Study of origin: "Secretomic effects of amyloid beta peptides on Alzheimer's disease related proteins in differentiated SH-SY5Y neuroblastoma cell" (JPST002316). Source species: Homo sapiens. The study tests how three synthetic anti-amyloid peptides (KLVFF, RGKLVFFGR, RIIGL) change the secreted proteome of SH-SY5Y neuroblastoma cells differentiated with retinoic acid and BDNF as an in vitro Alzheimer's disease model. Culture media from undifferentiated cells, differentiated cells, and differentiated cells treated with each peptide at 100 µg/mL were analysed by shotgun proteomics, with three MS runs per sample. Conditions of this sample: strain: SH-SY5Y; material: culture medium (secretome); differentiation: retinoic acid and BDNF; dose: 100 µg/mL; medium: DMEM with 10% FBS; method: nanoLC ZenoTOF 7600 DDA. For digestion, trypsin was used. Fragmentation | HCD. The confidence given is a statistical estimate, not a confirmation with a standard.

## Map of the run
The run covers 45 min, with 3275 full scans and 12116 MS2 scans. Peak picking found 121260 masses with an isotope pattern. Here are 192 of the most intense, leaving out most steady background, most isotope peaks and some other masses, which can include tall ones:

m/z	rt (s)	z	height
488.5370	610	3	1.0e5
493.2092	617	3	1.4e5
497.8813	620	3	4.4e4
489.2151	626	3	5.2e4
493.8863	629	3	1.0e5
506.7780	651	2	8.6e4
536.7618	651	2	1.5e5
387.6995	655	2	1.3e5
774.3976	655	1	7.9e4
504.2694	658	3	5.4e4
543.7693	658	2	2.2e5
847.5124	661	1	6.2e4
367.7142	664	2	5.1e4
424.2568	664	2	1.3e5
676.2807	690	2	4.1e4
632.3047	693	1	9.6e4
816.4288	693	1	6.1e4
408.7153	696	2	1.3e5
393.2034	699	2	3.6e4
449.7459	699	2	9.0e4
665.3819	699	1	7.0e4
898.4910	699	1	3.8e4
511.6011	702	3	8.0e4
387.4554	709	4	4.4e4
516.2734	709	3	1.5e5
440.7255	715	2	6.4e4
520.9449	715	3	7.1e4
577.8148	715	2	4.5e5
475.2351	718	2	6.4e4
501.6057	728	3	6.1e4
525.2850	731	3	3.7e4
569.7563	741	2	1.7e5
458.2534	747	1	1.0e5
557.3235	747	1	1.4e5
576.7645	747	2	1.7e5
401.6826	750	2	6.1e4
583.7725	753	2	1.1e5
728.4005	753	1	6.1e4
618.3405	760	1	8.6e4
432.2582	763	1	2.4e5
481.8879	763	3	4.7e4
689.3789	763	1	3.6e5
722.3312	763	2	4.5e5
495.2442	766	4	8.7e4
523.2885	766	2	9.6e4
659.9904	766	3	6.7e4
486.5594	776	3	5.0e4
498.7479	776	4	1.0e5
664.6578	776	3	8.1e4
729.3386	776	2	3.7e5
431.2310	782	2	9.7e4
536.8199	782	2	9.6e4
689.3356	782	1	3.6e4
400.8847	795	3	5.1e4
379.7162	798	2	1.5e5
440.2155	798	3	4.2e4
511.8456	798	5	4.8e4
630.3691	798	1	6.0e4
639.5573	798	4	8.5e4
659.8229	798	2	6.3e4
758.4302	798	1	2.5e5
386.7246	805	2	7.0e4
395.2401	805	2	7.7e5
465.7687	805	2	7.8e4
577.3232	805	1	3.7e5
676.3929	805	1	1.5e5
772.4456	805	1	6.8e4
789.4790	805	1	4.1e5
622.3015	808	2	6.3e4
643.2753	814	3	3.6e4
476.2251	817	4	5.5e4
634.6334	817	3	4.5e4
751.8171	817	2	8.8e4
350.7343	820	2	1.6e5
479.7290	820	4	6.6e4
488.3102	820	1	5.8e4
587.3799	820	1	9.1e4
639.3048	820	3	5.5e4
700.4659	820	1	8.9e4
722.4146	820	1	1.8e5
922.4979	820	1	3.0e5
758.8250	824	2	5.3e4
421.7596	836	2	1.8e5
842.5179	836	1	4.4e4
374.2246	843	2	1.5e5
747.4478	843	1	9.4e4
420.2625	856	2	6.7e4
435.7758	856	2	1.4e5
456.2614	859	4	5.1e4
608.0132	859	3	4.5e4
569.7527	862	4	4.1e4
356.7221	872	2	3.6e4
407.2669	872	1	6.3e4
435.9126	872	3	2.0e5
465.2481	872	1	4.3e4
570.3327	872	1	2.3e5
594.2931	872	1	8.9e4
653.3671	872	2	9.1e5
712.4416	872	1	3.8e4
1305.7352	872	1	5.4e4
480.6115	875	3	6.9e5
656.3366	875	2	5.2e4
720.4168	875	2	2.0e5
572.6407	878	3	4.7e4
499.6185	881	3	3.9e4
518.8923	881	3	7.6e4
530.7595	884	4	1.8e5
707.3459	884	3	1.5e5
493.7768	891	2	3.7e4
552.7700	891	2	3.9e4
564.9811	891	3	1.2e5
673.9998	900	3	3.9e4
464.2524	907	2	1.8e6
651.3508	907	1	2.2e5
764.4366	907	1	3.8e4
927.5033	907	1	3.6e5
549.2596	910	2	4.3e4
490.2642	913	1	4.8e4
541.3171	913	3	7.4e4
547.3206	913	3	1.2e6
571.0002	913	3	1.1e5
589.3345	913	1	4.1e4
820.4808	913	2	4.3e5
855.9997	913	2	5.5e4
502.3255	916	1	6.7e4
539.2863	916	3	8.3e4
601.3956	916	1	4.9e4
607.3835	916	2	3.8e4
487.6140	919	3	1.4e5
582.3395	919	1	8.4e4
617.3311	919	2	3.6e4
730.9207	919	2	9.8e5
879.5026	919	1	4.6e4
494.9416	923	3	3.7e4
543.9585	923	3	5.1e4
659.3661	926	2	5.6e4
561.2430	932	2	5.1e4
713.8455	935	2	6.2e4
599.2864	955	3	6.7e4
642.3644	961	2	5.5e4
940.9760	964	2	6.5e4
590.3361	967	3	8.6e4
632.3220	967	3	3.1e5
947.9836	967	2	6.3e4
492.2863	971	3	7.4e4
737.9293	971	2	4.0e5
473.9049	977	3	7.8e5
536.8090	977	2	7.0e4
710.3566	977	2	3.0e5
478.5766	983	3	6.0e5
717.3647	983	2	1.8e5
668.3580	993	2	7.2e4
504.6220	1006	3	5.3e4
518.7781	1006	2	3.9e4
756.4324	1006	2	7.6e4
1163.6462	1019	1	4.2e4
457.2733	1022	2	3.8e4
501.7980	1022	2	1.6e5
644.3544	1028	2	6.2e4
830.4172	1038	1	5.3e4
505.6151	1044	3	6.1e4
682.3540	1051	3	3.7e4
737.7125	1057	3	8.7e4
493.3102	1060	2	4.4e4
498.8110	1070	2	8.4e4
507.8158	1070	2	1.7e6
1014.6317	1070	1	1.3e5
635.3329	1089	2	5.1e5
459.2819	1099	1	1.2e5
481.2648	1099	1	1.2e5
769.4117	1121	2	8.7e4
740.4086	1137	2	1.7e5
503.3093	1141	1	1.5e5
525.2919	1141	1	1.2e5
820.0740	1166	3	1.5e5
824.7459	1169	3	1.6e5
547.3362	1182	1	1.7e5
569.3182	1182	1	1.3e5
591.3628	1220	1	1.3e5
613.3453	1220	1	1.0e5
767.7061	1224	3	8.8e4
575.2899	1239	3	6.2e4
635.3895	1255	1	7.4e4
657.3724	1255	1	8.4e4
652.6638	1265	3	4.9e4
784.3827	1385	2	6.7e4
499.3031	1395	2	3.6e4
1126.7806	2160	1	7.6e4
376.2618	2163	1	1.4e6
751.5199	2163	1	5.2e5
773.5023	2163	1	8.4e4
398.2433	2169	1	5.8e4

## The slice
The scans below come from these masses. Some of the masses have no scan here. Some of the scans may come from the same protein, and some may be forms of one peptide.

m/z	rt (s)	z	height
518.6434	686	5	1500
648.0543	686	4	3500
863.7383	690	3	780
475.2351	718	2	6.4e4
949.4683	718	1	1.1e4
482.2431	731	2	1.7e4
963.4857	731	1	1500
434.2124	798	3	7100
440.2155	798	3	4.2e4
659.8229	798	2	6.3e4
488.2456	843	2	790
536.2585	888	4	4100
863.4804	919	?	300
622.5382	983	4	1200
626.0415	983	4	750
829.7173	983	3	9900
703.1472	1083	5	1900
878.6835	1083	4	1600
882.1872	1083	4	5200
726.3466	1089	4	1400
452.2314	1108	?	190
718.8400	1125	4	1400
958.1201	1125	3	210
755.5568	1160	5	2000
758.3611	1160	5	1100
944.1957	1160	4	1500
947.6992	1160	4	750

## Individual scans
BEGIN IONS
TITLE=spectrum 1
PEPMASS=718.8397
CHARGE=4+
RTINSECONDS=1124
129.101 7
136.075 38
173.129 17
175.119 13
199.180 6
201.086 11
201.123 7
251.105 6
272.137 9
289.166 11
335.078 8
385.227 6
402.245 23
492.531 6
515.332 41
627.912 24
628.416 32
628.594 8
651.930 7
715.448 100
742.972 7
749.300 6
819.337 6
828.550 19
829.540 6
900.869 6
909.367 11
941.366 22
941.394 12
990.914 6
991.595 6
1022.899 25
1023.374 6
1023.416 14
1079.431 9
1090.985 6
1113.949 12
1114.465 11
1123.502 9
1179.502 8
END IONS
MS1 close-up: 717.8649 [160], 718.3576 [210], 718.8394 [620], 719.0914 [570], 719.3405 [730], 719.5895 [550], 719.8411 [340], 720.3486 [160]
Fragment ions: 175.119 y1+ | 289.166 y2+ | 402.245 y3+ | 515.332 y4+ | 628.416 y5+ | 715.448 y6+ | 991.595 y8+ | 819.337 b13++ | 941.366 b15++ | 627.912 b15+++ | 1022.899 b16++ | 1079.431 b17++ | 1179.502 b19++ | 272.137 y2-NH3+ | 1113.949 b18-H2O++ | 173.129 int(LS-CO) | 201.123 int(LS) | 136.075 Imm-Y
Putative peptide: C[Carbamidomethyl]C[Carbamidomethyl]TKPESERMPC[Carbamidomethyl]TEDYLSLILNR
How sure: fairly high, 90%

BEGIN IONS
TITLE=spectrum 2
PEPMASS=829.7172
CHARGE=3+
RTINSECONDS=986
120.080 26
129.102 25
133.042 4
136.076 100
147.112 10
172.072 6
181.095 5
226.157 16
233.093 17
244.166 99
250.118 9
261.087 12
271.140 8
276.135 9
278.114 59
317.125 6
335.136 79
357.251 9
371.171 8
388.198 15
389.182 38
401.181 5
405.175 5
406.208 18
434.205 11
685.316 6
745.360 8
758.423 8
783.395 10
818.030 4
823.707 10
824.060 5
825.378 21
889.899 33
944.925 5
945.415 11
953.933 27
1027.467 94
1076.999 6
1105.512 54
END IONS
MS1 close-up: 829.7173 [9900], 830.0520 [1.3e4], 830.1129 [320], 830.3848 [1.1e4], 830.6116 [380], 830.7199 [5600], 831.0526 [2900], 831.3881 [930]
Fragment ions: 147.112 y1+ | 244.166 y2+ | 357.251 y3+ | 758.423 y7+ | 745.360 y13++ | 825.378 y14++ | 889.899 y15++ | 953.933 y16++ | 1027.467 y17++ | 1076.999 y18++ | 1105.512 y19++ | 278.114 b2+ | 335.136 b3+ | 434.205 b4+ | 129.102 y1-H2O+ | 226.157 y2-H2O+ | 944.925 y16-H2O++ | 945.415 y16-NH3++ | 261.087 b2-NH3+ | 317.125 b3-H2O+ | 250.118 a2+ | 406.208 a4+ | 823.707 precursor-H2O+++ | 172.072 int(NG) | 271.140 int(NGV) | 276.135 int(FQ) | 405.175 int(FQE) | 120.080 Imm-F | 133.042 Imm-C(cam) | 136.076 Imm-Y
Putative peptide: YNGVFQEC[Carbamidomethyl]C[Carbamidomethyl]QAEDKGAC[Carbamidomethyl]LLPK
How sure: high, 99%

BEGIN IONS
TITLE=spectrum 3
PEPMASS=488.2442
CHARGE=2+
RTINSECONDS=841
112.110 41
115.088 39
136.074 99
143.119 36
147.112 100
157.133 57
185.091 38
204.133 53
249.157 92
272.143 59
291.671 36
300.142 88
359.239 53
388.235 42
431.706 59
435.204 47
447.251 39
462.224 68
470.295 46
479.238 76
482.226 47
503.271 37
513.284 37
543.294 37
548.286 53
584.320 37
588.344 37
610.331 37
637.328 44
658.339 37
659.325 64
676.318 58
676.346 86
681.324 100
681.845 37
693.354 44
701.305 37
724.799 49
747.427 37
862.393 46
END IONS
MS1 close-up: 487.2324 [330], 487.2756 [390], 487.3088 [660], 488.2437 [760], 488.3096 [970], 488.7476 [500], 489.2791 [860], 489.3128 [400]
Fragment ions: 147.112 y1+ | 204.133 y2+ | 435.204 y4+ | 548.286 y5+ | 676.346 y6+ | 300.142 b2+ | 701.305 b5+ | 659.325 y6-NH3+ | 112.110 a1+ | 272.143 a2+ | 479.238 precursor-H2O++
Putative peptide: [Delta:H(2)C(2)]-LC[Carbamidomethyl]QLC[Carbamidomethyl]AGK
How sure: fairly high, 85%
Could also be: another sequence or form, very low, 15%

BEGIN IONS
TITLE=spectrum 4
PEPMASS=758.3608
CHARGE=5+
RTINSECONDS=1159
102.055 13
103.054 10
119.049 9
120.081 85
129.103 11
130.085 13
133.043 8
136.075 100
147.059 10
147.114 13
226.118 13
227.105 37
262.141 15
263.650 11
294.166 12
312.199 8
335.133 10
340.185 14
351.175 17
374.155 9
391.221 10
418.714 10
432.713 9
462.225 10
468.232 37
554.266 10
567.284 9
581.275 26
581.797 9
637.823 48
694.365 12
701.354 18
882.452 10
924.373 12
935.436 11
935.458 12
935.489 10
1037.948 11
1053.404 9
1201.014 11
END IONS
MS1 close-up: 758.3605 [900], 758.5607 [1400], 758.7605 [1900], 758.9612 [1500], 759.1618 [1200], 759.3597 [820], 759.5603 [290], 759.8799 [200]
Fragment ions: 147.114 y1+ | 262.141 y2+ | 462.225 y4+ | 1053.404 y8+ | 1037.948 y17++ | 1201.014 y19++ | 294.166 b2+ | 391.221 b3+ | 701.354 b5+ | 351.175 b5++ | 432.713 b6++ | 935.458 b7+ | 468.232 b7++ | 581.275 b9++ | 637.823 b10++ | 694.365 b11++ | 129.103 y1-H2O+ | 130.085 y1-NH3+ | 374.155 y3-NH3+ | 227.105 int(PE) | 340.185 int(PEL) | 102.055 Imm-E | 120.081 Imm-F | 133.043 Imm-C(cam) | 136.075 Imm-Y
Putative peptide: RHPYFYAPELLYYANKYNGVFQEC[Propionamide]C[Carbamidomethyl]QAEDK
How sure: low, 40%
Could also be: another sequence or form, low, 60%

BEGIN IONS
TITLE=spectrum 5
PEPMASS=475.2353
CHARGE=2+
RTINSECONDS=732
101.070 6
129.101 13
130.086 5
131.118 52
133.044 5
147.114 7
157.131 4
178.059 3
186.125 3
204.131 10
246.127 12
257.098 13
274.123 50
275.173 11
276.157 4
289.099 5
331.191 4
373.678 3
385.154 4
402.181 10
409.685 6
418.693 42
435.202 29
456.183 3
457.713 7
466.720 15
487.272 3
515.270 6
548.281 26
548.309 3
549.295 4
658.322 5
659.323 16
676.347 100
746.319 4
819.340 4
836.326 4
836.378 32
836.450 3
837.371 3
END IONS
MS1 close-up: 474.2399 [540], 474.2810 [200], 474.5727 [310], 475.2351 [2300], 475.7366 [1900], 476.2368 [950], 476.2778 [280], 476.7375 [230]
Against scan 3, this peptide measures about 26.02 Da lighter. The peaks in common include scan 3's y1+, y2+, y4+, y5+ and y6+. Shifted by that mass: scan 3's b2+ to 274.123.
Fragment ions: 147.114 y1+ | 204.131 y2+ | 275.173 y3+ | 435.202 y4+ | 548.281 y5+ | 676.347 y6+ | 836.378 y7+ | 418.693 y7++ | 274.123 b2+ | 402.181 b3+ | 515.270 b4+ | 746.319 b6+ | 129.101 y1-H2O+ | 130.086 y1-NH3+ | 186.125 y2-H2O+ | 659.323 y6-NH3+ | 819.340 y7-NH3+ | 385.154 b3-NH3+ | 246.127 a2+ | 487.272 a4+ | 466.720 precursor-NH3++ | 289.099 int(C[Carbamidomethyl]Q) | 101.070 Imm-Q | 133.044 Imm-C(cam)
Putative peptide: LC[Carbamidomethyl]QLC[Carbamidomethyl]AGK
How sure: high, 99%

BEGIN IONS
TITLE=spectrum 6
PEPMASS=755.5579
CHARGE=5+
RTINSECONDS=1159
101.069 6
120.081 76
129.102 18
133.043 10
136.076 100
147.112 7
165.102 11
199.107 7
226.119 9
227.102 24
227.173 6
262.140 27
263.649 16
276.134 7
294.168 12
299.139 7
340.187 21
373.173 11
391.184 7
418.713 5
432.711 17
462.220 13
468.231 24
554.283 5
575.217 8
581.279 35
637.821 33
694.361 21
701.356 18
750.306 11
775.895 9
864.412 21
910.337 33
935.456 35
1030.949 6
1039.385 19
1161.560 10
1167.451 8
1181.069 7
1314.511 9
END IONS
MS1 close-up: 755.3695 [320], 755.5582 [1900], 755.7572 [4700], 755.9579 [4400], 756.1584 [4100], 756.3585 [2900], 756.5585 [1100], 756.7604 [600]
Fragment ions: 147.112 y1+ | 262.140 y2+ | 391.184 y3+ | 462.220 y4+ | 750.306 y6+ | 910.337 y7+ | 1039.385 y8+ | 1167.451 y9+ | 1314.511 y10+ | 1030.949 y17++ | 294.168 b2+ | 554.283 b4+ | 701.356 b5+ | 864.412 b6+ | 432.711 b6++ | 935.456 b7+ | 468.231 b7++ | 1161.560 b9+ | 581.279 b9++ | 637.821 b10++ | 694.361 b11++ | 775.895 b12++ | 1181.069 b19++ | 129.102 y1-H2O+ | 373.173 y3-H2O+ | 575.217 y9-H2O++ | 199.107 int(PE-CO) | 227.102 int(PE) | 276.134 int(FQ) | 340.187 int(PEL) | 120.081 Imm-F | 133.043 Imm-C(cam) | 136.076 Imm-Y
Putative peptide: RHPYFYAPELLYYANKYNGVFQEC[Carbamidomethyl]C[Carbamidomethyl]QAEDK
How sure: high, 99%

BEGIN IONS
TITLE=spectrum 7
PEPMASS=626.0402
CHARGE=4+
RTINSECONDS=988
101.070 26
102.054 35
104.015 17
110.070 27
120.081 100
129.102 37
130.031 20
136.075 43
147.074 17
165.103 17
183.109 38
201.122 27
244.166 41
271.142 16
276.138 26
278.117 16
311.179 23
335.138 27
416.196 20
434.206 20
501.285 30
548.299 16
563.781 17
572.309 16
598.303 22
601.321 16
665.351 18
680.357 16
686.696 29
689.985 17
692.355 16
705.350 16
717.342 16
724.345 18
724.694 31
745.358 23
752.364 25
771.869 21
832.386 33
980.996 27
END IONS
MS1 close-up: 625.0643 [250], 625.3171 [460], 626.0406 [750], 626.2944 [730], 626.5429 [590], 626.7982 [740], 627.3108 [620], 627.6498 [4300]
Fragment ions: 244.166 y2+ | 501.285 y9++ | 601.321 y11++ | 665.351 y12++ | 752.364 y13++ | 832.386 y14++ | 689.985 y17+++ | 278.117 b2+ | 335.138 b3+ | 434.206 b4+ | 129.102 y1-H2O+ | 416.196 b4-H2O+ | 271.142 int(NGV) | 276.138 int(FQ) | 102.054 Imm-E | 120.081 Imm-F | 136.075 Imm-Y
Putative peptide: YNGVFQEC[Carbamidomethyl]C[Propionamide]QAEDKGAC[Carbamidomethyl]LLPK
How sure: low, 40%
Could also be: another sequence or form, low, 60%

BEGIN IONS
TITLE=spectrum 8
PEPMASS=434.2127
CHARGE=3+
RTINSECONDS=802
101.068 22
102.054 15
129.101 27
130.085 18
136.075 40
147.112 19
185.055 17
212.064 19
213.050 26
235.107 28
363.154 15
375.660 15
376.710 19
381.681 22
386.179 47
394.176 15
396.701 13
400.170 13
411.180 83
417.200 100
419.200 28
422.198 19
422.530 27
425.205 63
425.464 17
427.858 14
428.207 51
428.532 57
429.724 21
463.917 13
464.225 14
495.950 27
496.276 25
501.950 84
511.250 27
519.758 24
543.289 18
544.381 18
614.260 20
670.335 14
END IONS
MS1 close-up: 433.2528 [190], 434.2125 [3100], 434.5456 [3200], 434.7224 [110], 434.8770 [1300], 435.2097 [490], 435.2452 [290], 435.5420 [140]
Fragment ions: 147.112 y1+ | 519.758 y9++ | 614.260 b5+ | 129.101 y1-H2O+ | 130.085 y1-NH3+ | 670.335 y6-NH3+ | 511.250 y9-NH3++ | 363.154 b6-H2O++ | 235.107 a2+ | 428.207 precursor-H2O+++ | 428.532 precursor-NH3+++ | 102.054 Imm-E
Putative peptide: DFHVDEQT[Dehydrated]TVK
How sure: very low, 15%
Could also be: DFHVDEQTT[Dehydrated]VK, very low, 15%; DFHVDE[Dehydrated]QTTVK, very low, 10%; another sequence or form, low, 60%
The fragments leave the site open.

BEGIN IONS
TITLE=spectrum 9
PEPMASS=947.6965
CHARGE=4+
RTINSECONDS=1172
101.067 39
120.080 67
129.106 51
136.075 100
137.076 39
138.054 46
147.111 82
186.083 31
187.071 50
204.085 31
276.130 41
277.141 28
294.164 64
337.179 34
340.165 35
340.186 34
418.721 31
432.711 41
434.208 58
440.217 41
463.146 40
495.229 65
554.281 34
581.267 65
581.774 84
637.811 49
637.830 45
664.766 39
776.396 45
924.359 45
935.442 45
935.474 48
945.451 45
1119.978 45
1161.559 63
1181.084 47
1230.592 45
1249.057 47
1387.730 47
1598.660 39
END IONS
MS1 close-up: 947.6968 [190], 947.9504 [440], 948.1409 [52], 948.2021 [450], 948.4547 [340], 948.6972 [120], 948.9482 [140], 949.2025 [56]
Fragment ions: 147.111 y1+ | 924.359 y7+ | 664.766 y10++ | 1598.660 y13+ | 294.164 b2+ | 554.281 b4+ | 432.711 b6++ | 935.442 b7+ | 1161.559 b9+ | 581.267 b9++ | 637.811 b10++ | 1387.730 b11+ | 1181.084 b19++ | 1230.592 b20++ | 1249.057 y20-NH3++ | 277.141 b2-NH3+ | 340.186 int(PEL) | 440.217 int(LYY) | 120.080 Imm-F | 136.075 Imm-Y | 581.774 b9++ isotope
Putative peptide: RHPYFYAPELLYYANKYNGVFQEC[Carbamidomethyl]C[Carbamidomethyl]QAE[Methyl]DK
How sure: very low, 20%
Could also be: RHPYFYAPELLYYANKYNGVFQEC[Carbamidomethyl]C[Carbamidomethyl]QAED[Methyl]K, very low, 15%; another sequence or form, medium, 65%
The fragments leave the site open.

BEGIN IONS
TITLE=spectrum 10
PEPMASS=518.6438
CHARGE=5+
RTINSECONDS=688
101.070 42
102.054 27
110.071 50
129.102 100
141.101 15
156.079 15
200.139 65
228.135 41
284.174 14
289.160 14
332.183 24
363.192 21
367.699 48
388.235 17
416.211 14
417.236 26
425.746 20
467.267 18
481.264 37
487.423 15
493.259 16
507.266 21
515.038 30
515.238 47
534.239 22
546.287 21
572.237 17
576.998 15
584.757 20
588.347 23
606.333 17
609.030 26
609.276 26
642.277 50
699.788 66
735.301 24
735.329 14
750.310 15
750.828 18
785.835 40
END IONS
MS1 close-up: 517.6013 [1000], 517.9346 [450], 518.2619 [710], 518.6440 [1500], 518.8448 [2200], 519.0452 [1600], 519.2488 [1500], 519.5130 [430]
Fragment ions: 284.174 y2+ | 515.238 y4+ | 534.239 y9++ | 584.757 y10++ | 642.277 y11++ | 699.788 y12++ | 750.310 y13++ | 228.135 b3+ | 332.183 b7++ | 367.699 b8++ | 417.236 b9++ | 481.264 b10++ | 129.102 y1-H2O+ | 101.070 a2+ | 200.139 a3+ | 515.038 precursor-H2O^5 | 102.054 Imm-E | 110.071 Imm-H
Putative peptide: AGVLQGHAVQETDDTSHQEAAC[Carbamidomethyl]HK
How sure: high, 99%

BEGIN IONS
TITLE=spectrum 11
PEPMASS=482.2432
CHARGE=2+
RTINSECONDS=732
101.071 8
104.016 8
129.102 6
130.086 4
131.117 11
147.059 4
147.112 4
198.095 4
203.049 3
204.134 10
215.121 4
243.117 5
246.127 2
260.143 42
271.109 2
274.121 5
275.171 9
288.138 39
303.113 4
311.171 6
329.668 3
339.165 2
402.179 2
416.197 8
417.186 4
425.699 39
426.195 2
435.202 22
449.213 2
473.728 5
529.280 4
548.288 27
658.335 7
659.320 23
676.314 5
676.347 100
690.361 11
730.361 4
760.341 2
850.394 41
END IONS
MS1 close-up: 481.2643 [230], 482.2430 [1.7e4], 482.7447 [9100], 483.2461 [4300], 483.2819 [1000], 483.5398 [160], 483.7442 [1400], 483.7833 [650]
Relative to scan 5, this peptide measures about 14.02 Da heavier. Recurring here: that scan's y1+, y2+, y3+, y4+, y5+ and y6+. Moved by the same mass: that scan's b2+ to 288.138, b3+ to 416.197, b4+ to 529.280, b6+ to 760.341, y7+ to 850.394.
Fragment ions: 147.112 y1+ | 204.134 y2+ | 275.171 y3+ | 435.202 y4+ | 548.288 y5+ | 676.347 y6+ | 850.394 y7+ | 425.699 y7++ | 288.138 b2+ | 416.197 b3+ | 529.280 b4+ | 760.341 b6+ | 129.102 y1-H2O+ | 130.086 y1-NH3+ | 659.320 y6-NH3+ | 417.186 y7-NH3++ | 260.143 a2+ | 473.728 precursor-NH3++ | 246.127 int(LC[Carbamidomethyl]-CO) | 274.121 int(LC[Carbamidomethyl]) | 303.113 int(C[Propionamide]Q) | 402.179 int(QLC[Carbamidomethyl]) | 101.071 Imm-Q
Putative peptide: LC[Propionamide]QLC[Carbamidomethyl]AGK
How sure: fairly high, 90%

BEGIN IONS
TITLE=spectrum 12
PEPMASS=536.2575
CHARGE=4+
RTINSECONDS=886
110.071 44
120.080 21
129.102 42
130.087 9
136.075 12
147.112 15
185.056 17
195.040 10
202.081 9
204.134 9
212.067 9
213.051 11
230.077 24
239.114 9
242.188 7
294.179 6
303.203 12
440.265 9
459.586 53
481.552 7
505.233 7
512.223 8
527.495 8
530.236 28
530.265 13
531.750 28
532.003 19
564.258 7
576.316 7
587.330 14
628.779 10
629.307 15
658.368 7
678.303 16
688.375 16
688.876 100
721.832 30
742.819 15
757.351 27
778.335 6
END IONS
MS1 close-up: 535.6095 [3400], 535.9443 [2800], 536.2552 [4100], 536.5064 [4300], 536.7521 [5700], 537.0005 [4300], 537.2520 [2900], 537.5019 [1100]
Fragment ions: 147.112 y1+ | 204.134 y2+ | 303.203 y3+ | 440.265 y4+ | 587.330 y5+ | 658.368 y6+ | 628.779 y12++ | 721.832 y14++ | 481.552 y14+++ | 757.351 y15++ | 505.233 y15+++ | 239.114 b2+ | 530.236 b5+ | 629.307 b6+ | 678.303 b14++ | 742.819 b15++ | 778.335 b16++ | 129.102 y1-H2O+ | 130.087 y1-NH3+ | 512.223 b5-H2O+ | 531.750 precursor-H2O++++ | 532.003 precursor-NH3++++ | 110.071 Imm-H | 120.080 Imm-F
Putative peptide: HTFSGVASVESSSGEAFHVGK plus a sodium ion in place of a proton (+21.982 Da), site not determined
How sure: fairly high, 90%

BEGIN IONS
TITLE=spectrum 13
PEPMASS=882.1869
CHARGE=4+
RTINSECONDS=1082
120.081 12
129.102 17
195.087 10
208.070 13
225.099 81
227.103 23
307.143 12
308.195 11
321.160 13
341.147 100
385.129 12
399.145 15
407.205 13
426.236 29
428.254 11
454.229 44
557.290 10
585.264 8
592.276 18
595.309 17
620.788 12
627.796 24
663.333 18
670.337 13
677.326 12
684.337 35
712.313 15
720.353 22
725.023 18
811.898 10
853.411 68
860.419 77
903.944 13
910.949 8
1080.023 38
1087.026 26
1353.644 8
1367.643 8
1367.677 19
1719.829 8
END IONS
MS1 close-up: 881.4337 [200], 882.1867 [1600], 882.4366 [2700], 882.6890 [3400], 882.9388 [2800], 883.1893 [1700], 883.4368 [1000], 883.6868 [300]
Fragment ions: none made
Putative peptide: no confident match

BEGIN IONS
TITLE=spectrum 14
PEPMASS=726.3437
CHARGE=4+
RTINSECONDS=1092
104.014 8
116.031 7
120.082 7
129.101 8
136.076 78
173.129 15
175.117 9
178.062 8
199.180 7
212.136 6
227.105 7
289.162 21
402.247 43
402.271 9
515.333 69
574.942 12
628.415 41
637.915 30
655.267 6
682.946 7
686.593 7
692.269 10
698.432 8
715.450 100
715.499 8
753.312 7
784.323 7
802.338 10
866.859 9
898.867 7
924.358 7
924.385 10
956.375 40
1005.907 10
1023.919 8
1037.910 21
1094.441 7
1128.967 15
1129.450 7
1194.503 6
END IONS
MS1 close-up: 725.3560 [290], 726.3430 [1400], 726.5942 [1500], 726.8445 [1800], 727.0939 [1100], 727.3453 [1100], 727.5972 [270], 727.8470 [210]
Fragment ions: 175.117 y1+ | 289.162 y2+ | 402.247 y3+ | 515.333 y4+ | 628.415 y5+ | 715.450 y6+ | 655.267 b10++ | 898.867 b14++ | 956.375 b15++ | 637.915 b15+++ | 1037.910 b16++ | 692.269 b16+++ | 1094.441 b17++ | 1194.503 b19++ | 698.432 y6-NH3+ | 1128.967 b18-H2O++ | 1129.450 b18-NH3++ | 227.105 int(PE) | 136.076 Imm-Y
Putative peptide: C[Propionamide]C[Carbamidomethyl]TKPESERM[Oxidation]PC[Carbamidomethyl]TEDYLSLILNR
How sure: very low, 35%
Could also be: another sequence or form, medium, 65%

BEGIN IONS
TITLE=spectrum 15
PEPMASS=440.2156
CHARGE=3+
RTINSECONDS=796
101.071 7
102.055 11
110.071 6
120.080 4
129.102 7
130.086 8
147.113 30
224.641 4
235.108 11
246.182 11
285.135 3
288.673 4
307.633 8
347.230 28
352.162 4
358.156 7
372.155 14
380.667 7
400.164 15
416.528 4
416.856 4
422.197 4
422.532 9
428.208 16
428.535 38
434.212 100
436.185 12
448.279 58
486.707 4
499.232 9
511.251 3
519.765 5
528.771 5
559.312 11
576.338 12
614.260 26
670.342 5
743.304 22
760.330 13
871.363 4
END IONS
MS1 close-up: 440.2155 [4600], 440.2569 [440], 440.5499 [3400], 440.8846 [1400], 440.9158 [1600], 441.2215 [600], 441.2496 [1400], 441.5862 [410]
Fragment ions: 147.113 y1+ | 246.182 y2+ | 347.230 y3+ | 448.279 y4+ | 224.641 y4++ | 576.338 y5+ | 288.673 y5++ | 528.771 y9++ | 400.164 b3+ | 499.232 b4+ | 614.260 b5+ | 307.633 b5++ | 743.304 b6+ | 372.155 b6++ | 871.363 b7+ | 436.185 b7++ | 486.707 b8++ | 129.102 y1-H2O+ | 130.086 y1-NH3+ | 559.312 y5-NH3+ | 519.765 y9-H2O++ | 235.108 a2+ | 434.212 precursor-H2O+++ | 285.135 int(FH) | 352.162 int(HVD) | 101.071 Imm-Q | 102.055 Imm-E | 110.071 Imm-H | 120.080 Imm-F
Putative peptide: DFHVDEQTTVK
How sure: high, 99%

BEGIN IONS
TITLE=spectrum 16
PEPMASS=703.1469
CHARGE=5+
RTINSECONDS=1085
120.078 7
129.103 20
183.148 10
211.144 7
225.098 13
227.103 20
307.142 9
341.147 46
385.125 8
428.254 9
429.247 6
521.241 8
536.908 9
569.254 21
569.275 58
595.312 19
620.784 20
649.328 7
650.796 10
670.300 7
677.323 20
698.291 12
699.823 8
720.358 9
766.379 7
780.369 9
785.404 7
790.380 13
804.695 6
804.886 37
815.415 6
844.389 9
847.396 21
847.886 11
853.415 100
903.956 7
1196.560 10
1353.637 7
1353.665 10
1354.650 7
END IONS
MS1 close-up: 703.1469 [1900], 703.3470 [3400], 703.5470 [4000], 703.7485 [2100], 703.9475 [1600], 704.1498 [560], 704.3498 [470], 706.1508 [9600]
Fragment ions: 307.142 y2+ | 521.241 y4+ | 649.328 y5+ | 699.823 y12++ | 804.886 y14++ | 853.415 y15++ | 569.275 y15+++ | 720.358 y19+++ | 225.098 b2+ | 385.125 b3+ | 569.254 b5+ | 698.291 b6+ | 620.784 b11++ | 1353.637 b12+ | 677.323 b12++ | 790.380 b14++ | 847.396 b15++ | 903.956 b16++ | 129.103 y1-H2O+ | 844.389 y15-H2O++ | 670.300 a6+ | 183.148 int(IP-CO) | 211.144 int(IP) | 227.103 int(PE) | 341.147 int(PEN) | 428.254 int(KDAI) | 595.312 int(PPLTAD) | 1354.650 b12+ isotope
Putative peptide: SHC[Carbamidomethyl]IAEVEKDAIPENLPPLTADFAEDKDVC[Carbamidomethyl]K
How sure: fairly high, 90%

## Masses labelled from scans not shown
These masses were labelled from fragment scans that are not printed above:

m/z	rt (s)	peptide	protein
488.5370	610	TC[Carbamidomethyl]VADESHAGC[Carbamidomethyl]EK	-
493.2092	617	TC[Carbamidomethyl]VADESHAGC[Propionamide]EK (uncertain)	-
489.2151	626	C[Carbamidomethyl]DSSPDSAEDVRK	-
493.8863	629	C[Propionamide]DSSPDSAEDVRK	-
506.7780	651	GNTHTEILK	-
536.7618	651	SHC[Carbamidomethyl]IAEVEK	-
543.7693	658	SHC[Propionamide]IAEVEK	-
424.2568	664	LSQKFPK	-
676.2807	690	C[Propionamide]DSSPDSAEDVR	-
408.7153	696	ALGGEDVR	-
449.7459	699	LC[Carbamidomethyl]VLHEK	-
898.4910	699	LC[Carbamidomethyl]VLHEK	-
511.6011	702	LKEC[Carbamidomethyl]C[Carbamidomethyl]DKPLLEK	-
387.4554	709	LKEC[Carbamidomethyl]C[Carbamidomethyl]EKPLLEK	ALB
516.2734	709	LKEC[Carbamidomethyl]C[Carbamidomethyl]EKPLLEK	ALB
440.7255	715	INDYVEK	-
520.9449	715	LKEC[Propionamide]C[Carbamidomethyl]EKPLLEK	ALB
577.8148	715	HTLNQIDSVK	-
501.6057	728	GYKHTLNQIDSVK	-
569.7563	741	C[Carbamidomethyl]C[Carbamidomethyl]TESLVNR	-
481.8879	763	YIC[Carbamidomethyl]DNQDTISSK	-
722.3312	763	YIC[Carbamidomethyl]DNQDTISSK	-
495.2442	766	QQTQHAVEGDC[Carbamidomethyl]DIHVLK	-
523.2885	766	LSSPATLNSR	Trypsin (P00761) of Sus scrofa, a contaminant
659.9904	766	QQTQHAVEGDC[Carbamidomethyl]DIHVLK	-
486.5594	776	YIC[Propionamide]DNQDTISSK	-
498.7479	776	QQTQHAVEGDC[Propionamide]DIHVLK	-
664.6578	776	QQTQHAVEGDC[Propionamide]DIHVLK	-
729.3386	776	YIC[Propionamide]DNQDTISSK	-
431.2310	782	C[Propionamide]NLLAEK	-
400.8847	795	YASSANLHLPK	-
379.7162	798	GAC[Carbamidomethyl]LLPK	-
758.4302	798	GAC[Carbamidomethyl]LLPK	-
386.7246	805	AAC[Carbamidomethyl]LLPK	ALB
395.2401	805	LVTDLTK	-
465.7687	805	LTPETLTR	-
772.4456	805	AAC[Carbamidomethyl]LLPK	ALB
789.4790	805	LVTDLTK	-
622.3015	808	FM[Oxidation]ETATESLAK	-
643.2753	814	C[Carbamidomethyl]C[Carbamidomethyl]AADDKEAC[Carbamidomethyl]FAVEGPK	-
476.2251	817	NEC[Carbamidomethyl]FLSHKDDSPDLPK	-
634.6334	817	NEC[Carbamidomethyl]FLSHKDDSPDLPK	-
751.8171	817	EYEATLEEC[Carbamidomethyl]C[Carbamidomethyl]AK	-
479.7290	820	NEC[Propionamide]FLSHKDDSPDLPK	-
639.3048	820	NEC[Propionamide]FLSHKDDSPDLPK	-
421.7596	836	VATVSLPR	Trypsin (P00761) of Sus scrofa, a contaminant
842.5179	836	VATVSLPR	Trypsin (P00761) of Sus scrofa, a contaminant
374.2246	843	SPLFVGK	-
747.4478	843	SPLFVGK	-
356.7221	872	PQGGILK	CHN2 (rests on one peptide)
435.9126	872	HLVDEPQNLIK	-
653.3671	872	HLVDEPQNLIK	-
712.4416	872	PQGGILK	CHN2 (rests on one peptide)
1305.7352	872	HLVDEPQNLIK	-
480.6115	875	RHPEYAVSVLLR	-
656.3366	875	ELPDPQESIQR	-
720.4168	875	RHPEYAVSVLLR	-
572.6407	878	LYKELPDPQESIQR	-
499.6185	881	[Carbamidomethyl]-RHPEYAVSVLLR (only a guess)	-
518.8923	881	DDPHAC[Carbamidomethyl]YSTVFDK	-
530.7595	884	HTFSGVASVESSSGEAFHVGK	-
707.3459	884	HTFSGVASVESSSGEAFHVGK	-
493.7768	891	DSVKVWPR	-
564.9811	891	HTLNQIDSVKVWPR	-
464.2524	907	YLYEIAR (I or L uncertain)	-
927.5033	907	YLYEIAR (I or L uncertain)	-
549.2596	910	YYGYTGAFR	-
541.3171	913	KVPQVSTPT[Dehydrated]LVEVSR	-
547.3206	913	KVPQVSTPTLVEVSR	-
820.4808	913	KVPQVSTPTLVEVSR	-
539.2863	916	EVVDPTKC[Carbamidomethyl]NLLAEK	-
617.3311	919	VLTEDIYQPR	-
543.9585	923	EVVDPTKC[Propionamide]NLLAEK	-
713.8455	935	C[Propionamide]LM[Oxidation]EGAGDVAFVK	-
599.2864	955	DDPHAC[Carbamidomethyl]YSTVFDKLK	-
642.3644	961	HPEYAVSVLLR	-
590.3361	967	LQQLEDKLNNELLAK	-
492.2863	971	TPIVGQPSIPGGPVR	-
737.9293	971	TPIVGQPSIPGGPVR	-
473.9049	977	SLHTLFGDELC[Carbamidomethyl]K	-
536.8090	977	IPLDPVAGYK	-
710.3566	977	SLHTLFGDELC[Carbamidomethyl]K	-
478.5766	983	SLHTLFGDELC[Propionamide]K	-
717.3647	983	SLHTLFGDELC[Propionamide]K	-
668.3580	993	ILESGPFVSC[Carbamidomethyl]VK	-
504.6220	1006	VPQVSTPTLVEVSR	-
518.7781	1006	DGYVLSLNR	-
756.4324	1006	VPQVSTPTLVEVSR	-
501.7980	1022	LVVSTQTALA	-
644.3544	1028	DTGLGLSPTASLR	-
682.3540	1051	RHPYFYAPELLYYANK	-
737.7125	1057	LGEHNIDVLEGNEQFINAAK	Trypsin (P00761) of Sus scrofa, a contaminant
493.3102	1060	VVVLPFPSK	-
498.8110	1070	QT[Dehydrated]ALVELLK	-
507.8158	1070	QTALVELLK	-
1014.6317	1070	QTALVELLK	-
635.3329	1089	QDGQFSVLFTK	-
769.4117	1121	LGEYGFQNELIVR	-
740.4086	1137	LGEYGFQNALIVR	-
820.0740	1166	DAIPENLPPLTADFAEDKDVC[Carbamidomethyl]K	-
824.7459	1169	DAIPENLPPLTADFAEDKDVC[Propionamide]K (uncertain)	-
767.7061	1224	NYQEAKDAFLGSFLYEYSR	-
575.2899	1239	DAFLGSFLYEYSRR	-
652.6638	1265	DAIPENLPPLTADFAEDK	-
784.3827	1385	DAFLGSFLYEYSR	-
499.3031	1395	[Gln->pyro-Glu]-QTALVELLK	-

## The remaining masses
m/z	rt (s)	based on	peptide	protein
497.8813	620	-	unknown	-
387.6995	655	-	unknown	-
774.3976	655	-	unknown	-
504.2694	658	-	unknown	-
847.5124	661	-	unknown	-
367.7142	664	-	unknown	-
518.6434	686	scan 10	AGVLQGHAVQETDDTSHQEAAC[Carbamidomethyl]HK	-
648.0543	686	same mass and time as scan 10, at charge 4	AGVLQGHAVQETDDTSHQEAAC[Carbamidomethyl]HK	-
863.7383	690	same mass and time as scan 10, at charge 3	AGVLQGHAVQETDDTSHQEAAC[Carbamidomethyl]HK	-
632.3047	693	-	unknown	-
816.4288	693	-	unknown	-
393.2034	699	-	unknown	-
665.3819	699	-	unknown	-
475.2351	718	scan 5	LC[Carbamidomethyl]QLC[Carbamidomethyl]AGK	-
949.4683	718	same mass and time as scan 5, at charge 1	LC[Carbamidomethyl]QLC[Carbamidomethyl]AGK	-
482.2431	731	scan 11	LC[Propionamide]QLC[Carbamidomethyl]AGK	-
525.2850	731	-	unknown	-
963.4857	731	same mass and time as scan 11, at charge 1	LC[Propionamide]QLC[Carbamidomethyl]AGK	-
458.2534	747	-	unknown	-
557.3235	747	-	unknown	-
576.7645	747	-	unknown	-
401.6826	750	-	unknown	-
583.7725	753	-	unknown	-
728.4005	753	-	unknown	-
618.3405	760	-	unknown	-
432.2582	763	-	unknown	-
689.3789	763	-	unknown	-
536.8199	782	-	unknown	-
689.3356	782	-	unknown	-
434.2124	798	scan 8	DFHVDEQT[Dehydrated]TVK (only a guess)	-
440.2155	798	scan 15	DFHVDEQTTVK	-
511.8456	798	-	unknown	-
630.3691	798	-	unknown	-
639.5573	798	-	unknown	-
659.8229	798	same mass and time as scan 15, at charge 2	DFHVDEQTTVK	-
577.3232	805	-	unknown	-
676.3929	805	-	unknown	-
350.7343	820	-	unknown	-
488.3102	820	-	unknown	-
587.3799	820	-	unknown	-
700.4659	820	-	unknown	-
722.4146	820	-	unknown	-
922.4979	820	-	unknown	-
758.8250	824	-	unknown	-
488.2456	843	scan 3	[Delta:H(2)C(2)]-LC[Carbamidomethyl]QLC[Carbamidomethyl]AGK	-
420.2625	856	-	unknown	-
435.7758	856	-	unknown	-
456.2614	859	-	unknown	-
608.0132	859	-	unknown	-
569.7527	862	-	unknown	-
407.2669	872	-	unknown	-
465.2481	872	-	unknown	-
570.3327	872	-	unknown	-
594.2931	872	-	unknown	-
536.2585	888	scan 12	HTFSGVASVESSSGEAFHVGK + a sodium ion in place of a proton (+21.982 Da) (site open)	-
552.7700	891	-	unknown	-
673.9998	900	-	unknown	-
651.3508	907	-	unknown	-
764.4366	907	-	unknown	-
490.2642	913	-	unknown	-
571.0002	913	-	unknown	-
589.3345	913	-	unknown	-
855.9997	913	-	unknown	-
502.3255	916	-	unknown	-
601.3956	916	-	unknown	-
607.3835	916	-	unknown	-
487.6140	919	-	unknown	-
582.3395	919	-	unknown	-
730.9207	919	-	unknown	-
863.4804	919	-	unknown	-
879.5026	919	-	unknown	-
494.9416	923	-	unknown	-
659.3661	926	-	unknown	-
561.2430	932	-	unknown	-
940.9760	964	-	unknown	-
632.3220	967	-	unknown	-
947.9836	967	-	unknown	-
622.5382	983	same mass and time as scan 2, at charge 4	YNGVFQEC[Carbamidomethyl]C[Carbamidomethyl]QAEDKGAC[Carbamidomethyl]LLPK	-
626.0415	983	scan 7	YNGVFQEC[Carbamidomethyl]C[Propionamide]QAEDKGAC[Carbamidomethyl]LLPK (only a guess)	-
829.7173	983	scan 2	YNGVFQEC[Carbamidomethyl]C[Carbamidomethyl]QAEDKGAC[Carbamidomethyl]LLPK	-
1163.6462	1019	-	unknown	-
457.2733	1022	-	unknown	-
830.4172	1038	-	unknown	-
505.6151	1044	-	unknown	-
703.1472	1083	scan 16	SHC[Carbamidomethyl]IAEVEKDAIPENLPPLTADFAEDKDVC[Carbamidomethyl]K	-
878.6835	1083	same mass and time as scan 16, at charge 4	SHC[Carbamidomethyl]IAEVEKDAIPENLPPLTADFAEDKDVC[Carbamidomethyl]K	-
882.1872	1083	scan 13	unknown	-
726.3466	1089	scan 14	C[Propionamide]C[Carbamidomethyl]TKPESERM[Oxidation]PC[Carbamidomethyl]TEDYLSLILNR (only a guess)	-
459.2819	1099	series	likely an ethoxylated polymer, in a series 44.026 Da apart in neutral mass	-
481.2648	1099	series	likely an ethoxylated polymer, in a series 44.026 Da apart in neutral mass	-
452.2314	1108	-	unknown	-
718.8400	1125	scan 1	C[Carbamidomethyl]C[Carbamidomethyl]TKPESERMPC[Carbamidomethyl]TEDYLSLILNR	-
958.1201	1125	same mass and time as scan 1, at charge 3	C[Carbamidomethyl]C[Carbamidomethyl]TKPESERMPC[Carbamidomethyl]TEDYLSLILNR	-
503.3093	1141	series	likely an ethoxylated polymer, in a series 44.026 Da apart in neutral mass	-
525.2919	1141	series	likely an ethoxylated polymer, in a series 44.026 Da apart in neutral mass	-
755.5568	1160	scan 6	RHPYFYAPELLYYANKYNGVFQEC[Carbamidomethyl]C[Carbamidomethyl]QAEDK	-
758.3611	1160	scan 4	RHPYFYAPELLYYANKYNGVFQEC[Propionamide]C[Carbamidomethyl]QAEDK (only a guess)	-
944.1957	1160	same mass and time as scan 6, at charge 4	RHPYFYAPELLYYANKYNGVFQEC[Carbamidomethyl]C[Carbamidomethyl]QAEDK	-
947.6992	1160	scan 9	RHPYFYAPELLYYANKYNGVFQEC[Carbamidomethyl]C[Carbamidomethyl]QAE[Methyl]DK (only a guess)	-
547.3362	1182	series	likely an ethoxylated polymer, in a series 44.026 Da apart in neutral mass	-
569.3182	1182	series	likely an ethoxylated polymer, in a series 44.026 Da apart in neutral mass	-
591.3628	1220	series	likely an ethoxylated polymer, in a series 44.026 Da apart in neutral mass	-
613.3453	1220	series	likely an ethoxylated polymer, in a series 44.026 Da apart in neutral mass	-
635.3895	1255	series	likely an ethoxylated polymer, in a series 44.026 Da apart in neutral mass	-
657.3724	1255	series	likely an ethoxylated polymer, in a series 44.026 Da apart in neutral mass	-
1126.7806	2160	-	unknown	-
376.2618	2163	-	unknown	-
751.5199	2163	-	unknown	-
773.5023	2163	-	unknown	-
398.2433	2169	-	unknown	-